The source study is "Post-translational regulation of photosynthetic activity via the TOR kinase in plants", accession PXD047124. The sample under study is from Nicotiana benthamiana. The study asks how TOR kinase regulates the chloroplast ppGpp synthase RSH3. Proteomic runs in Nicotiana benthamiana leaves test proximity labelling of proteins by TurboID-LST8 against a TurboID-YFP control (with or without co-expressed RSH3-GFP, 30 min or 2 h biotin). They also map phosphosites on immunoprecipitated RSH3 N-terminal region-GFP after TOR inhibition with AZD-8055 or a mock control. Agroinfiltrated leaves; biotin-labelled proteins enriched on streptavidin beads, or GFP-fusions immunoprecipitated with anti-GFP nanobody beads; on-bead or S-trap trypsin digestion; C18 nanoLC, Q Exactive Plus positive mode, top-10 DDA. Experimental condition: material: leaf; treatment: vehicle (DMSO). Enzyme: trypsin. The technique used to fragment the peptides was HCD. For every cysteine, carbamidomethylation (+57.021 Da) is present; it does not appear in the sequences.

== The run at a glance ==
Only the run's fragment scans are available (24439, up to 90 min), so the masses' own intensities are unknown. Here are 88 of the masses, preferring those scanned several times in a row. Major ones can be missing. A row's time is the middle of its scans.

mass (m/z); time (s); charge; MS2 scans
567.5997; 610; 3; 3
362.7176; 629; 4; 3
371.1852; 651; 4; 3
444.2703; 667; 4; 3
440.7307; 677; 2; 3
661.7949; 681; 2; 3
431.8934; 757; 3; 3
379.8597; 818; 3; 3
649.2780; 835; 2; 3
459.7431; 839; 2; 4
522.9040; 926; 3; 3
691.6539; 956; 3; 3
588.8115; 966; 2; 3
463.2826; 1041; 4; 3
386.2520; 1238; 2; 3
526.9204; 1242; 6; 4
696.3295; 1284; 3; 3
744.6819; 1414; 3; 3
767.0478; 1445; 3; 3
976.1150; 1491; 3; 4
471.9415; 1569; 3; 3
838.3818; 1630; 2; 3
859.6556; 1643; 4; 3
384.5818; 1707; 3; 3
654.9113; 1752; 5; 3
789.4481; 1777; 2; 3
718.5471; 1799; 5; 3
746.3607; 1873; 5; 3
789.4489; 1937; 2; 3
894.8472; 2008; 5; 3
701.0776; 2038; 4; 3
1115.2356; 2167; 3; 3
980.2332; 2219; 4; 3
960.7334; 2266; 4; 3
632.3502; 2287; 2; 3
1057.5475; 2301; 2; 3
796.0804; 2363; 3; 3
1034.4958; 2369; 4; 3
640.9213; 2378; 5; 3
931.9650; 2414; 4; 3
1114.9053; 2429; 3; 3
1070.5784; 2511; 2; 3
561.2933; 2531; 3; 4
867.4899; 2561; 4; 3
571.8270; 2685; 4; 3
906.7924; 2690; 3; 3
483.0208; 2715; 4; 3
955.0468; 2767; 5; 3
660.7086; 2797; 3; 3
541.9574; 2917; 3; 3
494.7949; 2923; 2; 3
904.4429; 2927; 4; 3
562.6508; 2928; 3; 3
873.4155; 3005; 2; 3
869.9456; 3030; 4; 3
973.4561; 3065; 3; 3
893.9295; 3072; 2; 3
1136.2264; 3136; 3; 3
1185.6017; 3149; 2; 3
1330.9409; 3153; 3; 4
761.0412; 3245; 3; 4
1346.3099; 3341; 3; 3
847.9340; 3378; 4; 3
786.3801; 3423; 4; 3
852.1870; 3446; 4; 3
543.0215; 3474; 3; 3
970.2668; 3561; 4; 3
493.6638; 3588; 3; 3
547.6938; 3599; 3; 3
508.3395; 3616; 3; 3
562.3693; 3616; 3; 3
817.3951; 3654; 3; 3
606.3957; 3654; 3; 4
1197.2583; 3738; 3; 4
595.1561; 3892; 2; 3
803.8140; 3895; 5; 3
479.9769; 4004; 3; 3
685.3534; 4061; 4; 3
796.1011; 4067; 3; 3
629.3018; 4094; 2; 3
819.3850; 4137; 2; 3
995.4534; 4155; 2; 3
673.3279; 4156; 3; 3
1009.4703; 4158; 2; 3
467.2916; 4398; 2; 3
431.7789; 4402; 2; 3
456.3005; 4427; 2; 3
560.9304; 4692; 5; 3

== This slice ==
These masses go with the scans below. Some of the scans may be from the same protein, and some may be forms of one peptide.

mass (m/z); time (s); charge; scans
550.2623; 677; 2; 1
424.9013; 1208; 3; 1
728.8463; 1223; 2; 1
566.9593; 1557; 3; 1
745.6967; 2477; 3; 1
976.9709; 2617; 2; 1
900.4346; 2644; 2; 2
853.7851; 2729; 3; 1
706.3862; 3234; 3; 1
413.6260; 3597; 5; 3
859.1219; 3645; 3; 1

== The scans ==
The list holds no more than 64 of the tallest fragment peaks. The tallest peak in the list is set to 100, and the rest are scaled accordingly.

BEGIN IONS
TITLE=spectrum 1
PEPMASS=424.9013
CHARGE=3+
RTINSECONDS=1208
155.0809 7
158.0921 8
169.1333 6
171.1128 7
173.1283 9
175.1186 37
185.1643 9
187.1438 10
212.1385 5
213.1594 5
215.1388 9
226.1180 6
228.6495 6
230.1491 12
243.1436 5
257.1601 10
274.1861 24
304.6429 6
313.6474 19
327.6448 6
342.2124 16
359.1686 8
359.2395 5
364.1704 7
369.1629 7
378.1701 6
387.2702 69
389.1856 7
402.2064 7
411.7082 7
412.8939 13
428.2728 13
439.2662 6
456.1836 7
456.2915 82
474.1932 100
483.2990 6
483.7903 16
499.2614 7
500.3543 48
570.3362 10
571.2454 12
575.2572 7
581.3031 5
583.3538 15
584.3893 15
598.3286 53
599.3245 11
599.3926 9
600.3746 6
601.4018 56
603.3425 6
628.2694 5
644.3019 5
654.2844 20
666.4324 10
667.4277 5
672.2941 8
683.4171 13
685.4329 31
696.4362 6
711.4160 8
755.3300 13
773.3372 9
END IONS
Likeliest peptide: SRDDPTTLLVR [99%]
Protein: Serine/arginine-rich SC35-like splicing factor SCL30A (LOC104238643, A0A1U7XKE7, Nicotiana sylvestris)
Matched peaks: 175.1186 y1+ +R, 274.1861 y2+ +V, 387.2702 y3+ +L, 500.3543 y4+ +L, 601.4018 y5+ +T, 359.1686 b3+ +SRD, 474.1932 b4+ +D, 571.2454 b5+ +P, 672.2941 b6+ +T, 773.3372 b7+ +T, 158.0921 y1-NH3+, 257.1601 y2-NH3+, 456.1836 b4-H2O+, 654.2844 b6-H2O+, 327.6448 b6-H2O++, 755.3300 b7-H2O+, 378.1701 b7-H2O++, 644.3019 a6+, 187.1438 internal TL-CO, 215.1388 internal TL
Probably co-isolated: VLRDNIQGITKPAIR, 4+, precursor 424.26. Ions: 213.1594 b2+, 359.2395 y3+, 456.2915 y4+, 584.3893 y5+, 598.3286 b5+, 685.4329 y6+, 711.4160 b6+

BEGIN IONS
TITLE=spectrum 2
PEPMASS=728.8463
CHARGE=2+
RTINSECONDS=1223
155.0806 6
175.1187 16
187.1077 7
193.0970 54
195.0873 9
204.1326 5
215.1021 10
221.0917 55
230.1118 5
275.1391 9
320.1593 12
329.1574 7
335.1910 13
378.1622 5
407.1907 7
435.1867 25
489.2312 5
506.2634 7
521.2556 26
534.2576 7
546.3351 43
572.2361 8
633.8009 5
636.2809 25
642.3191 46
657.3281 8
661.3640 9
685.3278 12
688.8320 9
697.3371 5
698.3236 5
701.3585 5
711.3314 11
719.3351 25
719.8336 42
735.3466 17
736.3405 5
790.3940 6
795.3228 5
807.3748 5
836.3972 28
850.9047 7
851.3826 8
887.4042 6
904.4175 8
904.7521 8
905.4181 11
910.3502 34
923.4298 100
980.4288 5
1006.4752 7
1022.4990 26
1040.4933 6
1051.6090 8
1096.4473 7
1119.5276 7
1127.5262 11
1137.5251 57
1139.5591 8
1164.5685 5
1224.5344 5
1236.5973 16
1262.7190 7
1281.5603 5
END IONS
Likeliest peptide: GYVDVSTVDGETSK [99%]
Protein: Glyoxylate/succinic semialdehyde reductase 2, chloroplastic isoform X1 (LOC104239530, A0A1U7XNK1, Nicotiana sylvestris)
Matched peaks: 335.1910 y3+ +TSK, 521.2556 y5+ +GE, 636.2809 y6+ +D, 735.3466 y7+ +V, 836.3972 y8+ +T, 923.4298 y9+ +S, 1022.4990 y10+ +V, 1137.5251 y11+ +D, 1236.5973 y12+ +V, 221.0917 b2+ +GY, 320.1593 b3+ +V, 435.1867 b4+ +D, 534.2576 b5+ +V, 905.4181 y9-H2O+, 193.0970 a2+, 407.1907 a4+, 506.2634 a5+, 719.8336 prec-H2O++, 187.1077 internal VS, 215.1021 internal VD, 378.1622 internal YVD

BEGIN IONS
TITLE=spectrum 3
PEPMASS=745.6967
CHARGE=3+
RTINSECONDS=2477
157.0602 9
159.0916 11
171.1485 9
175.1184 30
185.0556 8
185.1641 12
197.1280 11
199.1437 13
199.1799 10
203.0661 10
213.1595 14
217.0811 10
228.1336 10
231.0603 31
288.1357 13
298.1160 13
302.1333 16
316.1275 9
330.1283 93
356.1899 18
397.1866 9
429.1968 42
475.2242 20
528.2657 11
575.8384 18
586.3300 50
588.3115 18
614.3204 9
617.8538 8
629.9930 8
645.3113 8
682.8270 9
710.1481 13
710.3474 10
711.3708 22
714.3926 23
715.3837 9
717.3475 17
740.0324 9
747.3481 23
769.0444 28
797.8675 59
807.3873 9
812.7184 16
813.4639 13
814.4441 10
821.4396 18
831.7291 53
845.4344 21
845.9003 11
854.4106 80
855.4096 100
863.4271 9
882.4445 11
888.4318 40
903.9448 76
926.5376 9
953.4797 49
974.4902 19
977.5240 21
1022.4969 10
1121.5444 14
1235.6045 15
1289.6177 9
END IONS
Likeliest peptide: DDVVVLTEENFEKEIGQDR [99%]
Protein: protein disulfide-isomerase (LOC104210357, A0A1U7UN03, Nicotiana sylvestris)
Matched peaks: 175.1184 y1+ +R, 475.2242 y4+ +GQD, 588.3115 y5+ +I, 717.3475 y6+ +E, 974.4902 y8+ +EK, 1121.5444 y9+ +F, 1235.6045 y10+ +N, 682.8270 y11++ +E, 747.3481 y12++ +E, 797.8675 y13++ +T, 854.4106 y14++ +L, 903.9448 y15++ +V, 953.4797 y16++ +V, 231.0603 b2+ +DD, 330.1283 b3+ +V, 429.1968 b4+ +V, 528.2657 b5+ +V, 845.9003 y14-NH3++, 203.0661 a2+, 302.1333 a3+, 171.1485 internal VV-CO, 185.1641 internal VL-CO, 199.1437 internal VV, 213.1595 internal VL

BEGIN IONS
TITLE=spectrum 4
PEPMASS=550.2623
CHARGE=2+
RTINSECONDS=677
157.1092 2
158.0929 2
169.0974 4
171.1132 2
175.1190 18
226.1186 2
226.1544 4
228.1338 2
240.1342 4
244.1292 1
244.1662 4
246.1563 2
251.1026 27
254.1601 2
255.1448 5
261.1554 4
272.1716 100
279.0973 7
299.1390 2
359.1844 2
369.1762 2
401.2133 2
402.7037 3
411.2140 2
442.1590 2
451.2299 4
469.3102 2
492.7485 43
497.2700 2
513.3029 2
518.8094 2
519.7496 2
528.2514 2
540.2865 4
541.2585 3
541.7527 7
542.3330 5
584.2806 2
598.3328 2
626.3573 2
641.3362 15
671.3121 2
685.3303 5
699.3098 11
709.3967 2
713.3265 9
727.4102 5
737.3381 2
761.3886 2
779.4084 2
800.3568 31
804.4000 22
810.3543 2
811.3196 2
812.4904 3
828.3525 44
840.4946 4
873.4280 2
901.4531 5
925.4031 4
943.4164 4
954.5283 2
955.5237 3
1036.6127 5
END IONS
Likeliest peptide: DYYTREPR [99%]
Protein: Serine/arginine-rich SC35-like splicing factor SCL30A (LOC104238643, A0A1U7XKE7, Nicotiana sylvestris)
Matched peaks: 175.1190 y1+ +R, 272.1716 y2+ +P, 401.2133 y3+ +E, 411.2140 y6++ +YTR, 492.7485 y7++ +Y, 279.0973 b2+ +DY, 442.1590 b3+ +Y, 699.3098 b5+ +TR, 828.3525 b6+ +E, 925.4031 b7+ +P, 157.1092 y1-H2O+, 158.0929 y1-NH3+, 254.1601 y2-H2O+, 255.1448 y2-NH3+, 540.2865 y4-NH3+, 641.3362 y5-NH3+, 804.4000 y6-NH3+, 402.7037 y6-NH3++, 811.3196 b6-NH3+, 251.1026 a2+, 671.3121 a5+, 800.3568 a6+, 541.2585 prec-H2O++, 541.7527 prec-NH3++, 584.2806 internal YYTR

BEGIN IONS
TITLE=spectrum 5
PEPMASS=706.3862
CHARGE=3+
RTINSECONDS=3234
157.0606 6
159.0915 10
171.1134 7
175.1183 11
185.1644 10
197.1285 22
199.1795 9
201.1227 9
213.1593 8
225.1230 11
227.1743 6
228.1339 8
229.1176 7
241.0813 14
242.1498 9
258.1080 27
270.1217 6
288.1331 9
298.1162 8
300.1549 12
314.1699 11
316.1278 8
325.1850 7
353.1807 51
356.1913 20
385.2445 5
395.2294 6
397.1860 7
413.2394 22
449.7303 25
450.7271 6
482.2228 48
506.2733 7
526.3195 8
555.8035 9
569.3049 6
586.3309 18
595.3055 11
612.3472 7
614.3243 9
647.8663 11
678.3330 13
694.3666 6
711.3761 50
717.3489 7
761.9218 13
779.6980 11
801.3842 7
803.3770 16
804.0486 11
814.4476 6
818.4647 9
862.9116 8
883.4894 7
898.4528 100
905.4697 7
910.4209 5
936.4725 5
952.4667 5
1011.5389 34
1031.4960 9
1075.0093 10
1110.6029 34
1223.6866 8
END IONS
Likeliest peptide: [Gln->pyro-Glu]-QIQELVEAIVLPMTHKER [99%]
Protein: 26S protease regulatory subunit 6A homolog (LOC104230175, A0A1U7WMP0, Nicotiana sylvestris)
Matched peaks: 175.1183 y1+ +R, 898.4528 y7+, 449.7303 y7++, 1011.5389 y8+ +L, 506.2733 y8++, 1110.6029 y9+ +V, 555.8035 y9++, 1223.6866 y10+ +I, 612.3472 y10++, 647.8663 y11++ +A, 761.9218 y13++ +VE, 818.4647 y14++ +L, 225.1230 b2+ +[Gln->pyro-Glu]-QI, 353.1807 b3+ +Q, 482.2228 b4+ +E, 595.3055 b5+ +L, 197.1285 a2+, 325.1850 a3+, 185.1644 internal LV-CO, 201.1227 internal VE-CO, 213.1593 internal LV, 229.1176 internal VE, 242.1498 internal IQ, 258.1080 internal QE, 300.1549 internal VEA, 314.1699 internal EAI, 413.2394 internal LVEA

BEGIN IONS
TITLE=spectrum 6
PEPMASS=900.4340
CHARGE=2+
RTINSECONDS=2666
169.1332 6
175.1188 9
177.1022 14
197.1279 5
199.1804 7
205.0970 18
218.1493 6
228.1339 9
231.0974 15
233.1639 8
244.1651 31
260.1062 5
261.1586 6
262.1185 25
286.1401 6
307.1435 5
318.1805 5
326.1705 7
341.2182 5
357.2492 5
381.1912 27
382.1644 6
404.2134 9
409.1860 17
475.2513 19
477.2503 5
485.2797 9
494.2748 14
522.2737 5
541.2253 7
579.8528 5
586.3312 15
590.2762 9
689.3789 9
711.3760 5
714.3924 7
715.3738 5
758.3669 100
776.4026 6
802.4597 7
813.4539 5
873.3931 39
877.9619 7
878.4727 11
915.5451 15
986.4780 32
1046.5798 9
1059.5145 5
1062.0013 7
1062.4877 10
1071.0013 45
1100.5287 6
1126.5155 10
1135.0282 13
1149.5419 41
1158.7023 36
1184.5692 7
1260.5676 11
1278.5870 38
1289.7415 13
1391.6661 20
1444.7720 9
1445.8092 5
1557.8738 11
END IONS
Likeliest peptide: GFGFIQ[Deamidated]YLDPADAGEAK [90%]
Protein: Serine/arginine-rich SC35-like splicing factor SCL30A (LOC104238643, A0A1U7XKE7, Nicotiana sylvestris)
Matched peaks: 218.1493 y2+ +AK, 404.2134 y4+ +GE, 475.2513 y5+ +A, 590.2762 y6+ +D, 758.3669 y8+ +PA, 873.3931 y9+ +D, 986.4780 y10+ +L, 1149.5419 y11+ +Y, 1278.5870 y12+ +Q[Deamidated], 1391.6661 y13+ +I, 205.0970 b2+ +GF, 262.1185 b3+ +G, 409.1860 b4+ +F, 522.2737 b5+ +I, 1260.5676 y12-H2O+, 177.1022 a2+, 381.1912 a4+, 494.2748 a5+, 233.1639 internal FI-CO, 261.1586 internal FI, 318.1805 internal GFI, 326.1705 internal LDP, 541.2253 internal PADAGE

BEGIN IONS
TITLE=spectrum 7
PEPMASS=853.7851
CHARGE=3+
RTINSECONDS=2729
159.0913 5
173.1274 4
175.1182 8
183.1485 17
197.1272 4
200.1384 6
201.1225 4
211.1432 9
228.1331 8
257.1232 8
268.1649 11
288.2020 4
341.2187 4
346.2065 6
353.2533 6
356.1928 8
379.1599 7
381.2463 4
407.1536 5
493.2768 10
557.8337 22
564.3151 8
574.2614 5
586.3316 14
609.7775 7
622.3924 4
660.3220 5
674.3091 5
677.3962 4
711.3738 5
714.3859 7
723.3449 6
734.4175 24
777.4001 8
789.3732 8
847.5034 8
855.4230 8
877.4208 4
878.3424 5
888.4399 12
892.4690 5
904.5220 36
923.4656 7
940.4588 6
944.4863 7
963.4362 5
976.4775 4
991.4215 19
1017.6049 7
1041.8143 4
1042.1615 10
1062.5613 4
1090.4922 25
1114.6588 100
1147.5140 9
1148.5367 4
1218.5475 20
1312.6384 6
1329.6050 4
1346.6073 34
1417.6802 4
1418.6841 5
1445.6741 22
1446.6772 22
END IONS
Likeliest peptide: DSGFYGGHGIVGAQVPLGIGLAFAQK [99%]
Protein: Pyruvate dehydrogenase E1 component subunit alpha (LOC104232648, A0A1U7XB99, Nicotiana sylvestris)
Matched peaks: 346.2065 y3+ +AQK, 493.2768 y4+ +F, 564.3151 y5+ +A, 677.3962 y6+ +L, 734.4175 y7+ +G, 847.5034 y8+ +I, 904.5220 y9+ +G, 1017.6049 y10+ +L, 1114.6588 y11+ +P, 557.8337 y11++, 407.1536 b4+, 878.3424 b9+, 991.4215 b10+ +I, 1090.4922 b11+ +V, 1147.5140 b12+ +G, 574.2614 b12++, 1218.5475 b13+ +A, 609.7775 b13++, 1346.6073 b14+ +Q, 1445.6741 b15+ +V, 723.3449 b15++, 379.1599 a4+, 1417.6802 a15+, 183.1485 internal PL-CO, 197.1272 internal VP, 200.1384 internal QV-CO, 211.1432 internal PL, 228.1331 internal QV, 257.1232 internal GAQ, 268.1649 internal PLG, 341.2187 internal IVGA, 356.1928 internal VGAQ, 381.2463 internal PLGI, 1418.6841 a15+ isotope, 1446.6772 b15+ isotope

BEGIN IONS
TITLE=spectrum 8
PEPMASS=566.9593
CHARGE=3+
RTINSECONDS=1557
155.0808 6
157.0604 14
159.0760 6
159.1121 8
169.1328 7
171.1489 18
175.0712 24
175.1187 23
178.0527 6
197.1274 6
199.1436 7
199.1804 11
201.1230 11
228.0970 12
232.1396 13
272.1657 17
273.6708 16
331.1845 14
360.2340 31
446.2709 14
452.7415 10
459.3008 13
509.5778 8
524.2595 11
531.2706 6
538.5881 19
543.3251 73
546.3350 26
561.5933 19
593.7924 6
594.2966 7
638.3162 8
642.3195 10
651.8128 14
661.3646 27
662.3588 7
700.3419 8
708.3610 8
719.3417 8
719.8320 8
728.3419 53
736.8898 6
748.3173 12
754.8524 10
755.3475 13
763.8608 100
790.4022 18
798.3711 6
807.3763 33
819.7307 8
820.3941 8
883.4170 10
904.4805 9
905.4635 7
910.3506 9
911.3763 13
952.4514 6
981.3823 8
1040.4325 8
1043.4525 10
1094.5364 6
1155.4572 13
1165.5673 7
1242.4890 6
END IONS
Likeliest peptide: VVTPHADYCLPGITR [99%]
Protein: Branched-chain-amino-acid aminotransferase-like protein 1 (LOC104240766, A0A1U7XSP8, Nicotiana sylvestris)
Matched peaks: 175.1187 y1+ +R, 446.2709 y4+ +GIT, 543.3251 y5+ +P, 272.1657 y5++, 1094.5364 y9+, 1165.5673 y10+ +A, 651.8128 y11++ +H, 700.3419 y12++ +P, 199.1436 b2+ +VV, 1043.4525 b9+, 171.1489 a2+

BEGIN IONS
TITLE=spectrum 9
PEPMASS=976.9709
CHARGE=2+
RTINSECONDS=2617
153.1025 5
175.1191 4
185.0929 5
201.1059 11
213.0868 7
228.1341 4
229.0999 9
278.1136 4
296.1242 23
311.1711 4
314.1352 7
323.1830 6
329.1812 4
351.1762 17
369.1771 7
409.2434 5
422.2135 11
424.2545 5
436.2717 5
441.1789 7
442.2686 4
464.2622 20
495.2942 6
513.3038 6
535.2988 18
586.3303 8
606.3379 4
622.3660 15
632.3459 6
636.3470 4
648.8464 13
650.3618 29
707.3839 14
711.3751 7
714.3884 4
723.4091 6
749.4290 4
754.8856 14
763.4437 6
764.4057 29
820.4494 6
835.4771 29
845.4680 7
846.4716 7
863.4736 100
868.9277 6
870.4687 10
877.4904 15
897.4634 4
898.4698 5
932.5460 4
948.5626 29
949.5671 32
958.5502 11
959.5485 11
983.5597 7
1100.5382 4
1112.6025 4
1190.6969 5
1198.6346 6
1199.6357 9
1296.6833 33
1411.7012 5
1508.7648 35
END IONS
Likeliest peptide: ESPMPDPSELFTNVYVK [99%]
Protein: Pyruvate dehydrogenase E1 component subunit alpha (LOC104232648, A0A1U7XB99, Nicotiana sylvestris)
Matched peaks: 409.2434 y3+ +YVK, 622.3660 y5+ +NV, 723.4091 y6+ +T, 870.4687 y7+ +F, 983.5597 y8+ +L, 1112.6025 y9+ +E, 1199.6357 y10+ +S, 1296.6833 y11+ +P, 648.8464 y11++, 1411.7012 y12+ +D, 1508.7648 y13+ +P, 754.8856 y13++, 868.9277 y15++ +PM, 314.1352 b3+ +ESP, 296.1242 b3-H2O+, 441.1789 internal PMPD

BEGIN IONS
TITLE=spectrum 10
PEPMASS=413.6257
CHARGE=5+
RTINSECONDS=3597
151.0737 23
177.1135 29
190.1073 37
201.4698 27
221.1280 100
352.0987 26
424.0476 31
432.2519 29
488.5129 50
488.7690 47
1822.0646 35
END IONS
Likeliest peptide: no reliable match

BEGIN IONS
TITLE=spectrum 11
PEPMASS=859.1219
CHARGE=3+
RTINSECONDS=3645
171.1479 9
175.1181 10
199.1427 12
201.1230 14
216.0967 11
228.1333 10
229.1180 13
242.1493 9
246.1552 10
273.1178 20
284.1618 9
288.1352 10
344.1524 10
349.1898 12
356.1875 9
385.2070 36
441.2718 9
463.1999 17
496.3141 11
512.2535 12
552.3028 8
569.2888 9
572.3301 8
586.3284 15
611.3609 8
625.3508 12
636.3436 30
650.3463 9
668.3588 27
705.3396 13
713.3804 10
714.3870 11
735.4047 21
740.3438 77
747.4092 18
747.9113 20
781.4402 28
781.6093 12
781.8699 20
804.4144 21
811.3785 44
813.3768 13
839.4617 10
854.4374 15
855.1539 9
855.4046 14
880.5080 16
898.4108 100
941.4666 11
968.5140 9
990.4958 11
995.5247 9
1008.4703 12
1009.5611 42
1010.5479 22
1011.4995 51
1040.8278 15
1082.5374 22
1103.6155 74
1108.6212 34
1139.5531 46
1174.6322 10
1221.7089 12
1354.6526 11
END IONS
Likeliest peptide: VGLDPSVLVEVISQGAISAPMYAMK [99%]
Protein: Glyoxylate/succinic semialdehyde reductase 2, chloroplastic isoform X1 (LOC104239530, A0A1U7XNK1, Nicotiana sylvestris)
Matched peaks: 349.1898 y3+ +AMK, 512.2535 y4+ +Y, 740.3438 y6+ +PM, 811.3785 y7+ +A, 898.4108 y8+ +S, 1011.4995 y9+ +I, 1082.5374 y10+ +A, 1139.5531 y11+ +G, 1354.6526 y13+ +SQ, 385.2070 b4+, 569.2888 b6+ +PS, 668.3588 b7+ +V, 781.4402 b8+ +L, 880.5080 b9+ +V, 1009.5611 b10+ +E, 1108.6212 b11+ +V, 1221.7089 b12+ +I, 995.5247 y19-NH3++, 650.3463 b7-H2O+, 201.1230 internal IS, 216.0967 internal SQ, 229.1180 internal LD, 242.1493 internal GAI, 273.1178 internal SQG, 284.1618 internal PSV, 344.1524 internal SQGA, 441.2718 internal VLVE, 463.1999 internal APMY, 496.3141 internal PSVLV, 625.3508 internal PSVLVE

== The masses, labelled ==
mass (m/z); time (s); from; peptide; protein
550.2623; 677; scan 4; DYYTREPR; Serine/arginine-rich SC35-like splicing factor SCL30A (A0A1U7XKE7)
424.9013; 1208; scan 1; SRDDPTTLLVR; Serine/arginine-rich SC35-like splicing factor SCL30A (A0A1U7XKE7)
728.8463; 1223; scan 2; GYVDVSTVDGETSK; Glyoxylate/succinic semialdehyde reductase 2, chloroplastic isoform X1 (A0A1U7XNK1)
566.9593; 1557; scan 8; VVTPHADYCLPGITR; Branched-chain-amino-acid aminotransferase-like protein 1 (A0A1U7XSP8)
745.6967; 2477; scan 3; DDVVVLTEENFEKEIGQDR; protein disulfide-isomerase (A0A1U7UN03)
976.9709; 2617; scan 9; ESPMPDPSELFTNVYVK; Pyruvate dehydrogenase E1 component subunit alpha (A0A1U7XB99)
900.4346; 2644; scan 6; GFGFIQ[Deamidated]YLDPADAGEAK; Serine/arginine-rich SC35-like splicing factor SCL30A (A0A1U7XKE7)
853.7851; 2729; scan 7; DSGFYGGHGIVGAQVPLGIGLAFAQK; Pyruvate dehydrogenase E1 component subunit alpha (A0A1U7XB99)
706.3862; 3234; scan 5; [Gln->pyro-Glu]-QIQELVEAIVLPMTHKER; 26S protease regulatory subunit 6A homolog (A0A1U7WMP0)
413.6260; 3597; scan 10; not assigned; -
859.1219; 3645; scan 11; VGLDPSVLVEVISQGAISAPMYAMK; Glyoxylate/succinic semialdehyde reductase 2, chloroplastic isoform X1 (A0A1U7XNK1)

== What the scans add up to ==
- Scans 1, 4 and 6: 3 peptides of Serine/arginine-rich SC35-like splicing factor SCL30A (LOC104238643, A0A1U7XKE7, Nicotiana sylvestris). These scans cover residues 31-41 and 70-94 of its 279 residues.
- Scans 2 and 11: 2 peptides of Glyoxylate/succinic semialdehyde reductase 2, chloroplastic isoform X1 (LOC104239530, A0A1U7XNK1, Nicotiana sylvestris). These scans cover residues 174-187 and 279-303 of its 377 residues.
- Scans 7 and 9: 2 peptides of Pyruvate dehydrogenase E1 component subunit alpha (LOC104232648, A0A1U7XB99, Nicotiana sylvestris). These scans cover residues 160-185 and 357-373 of its 392 residues.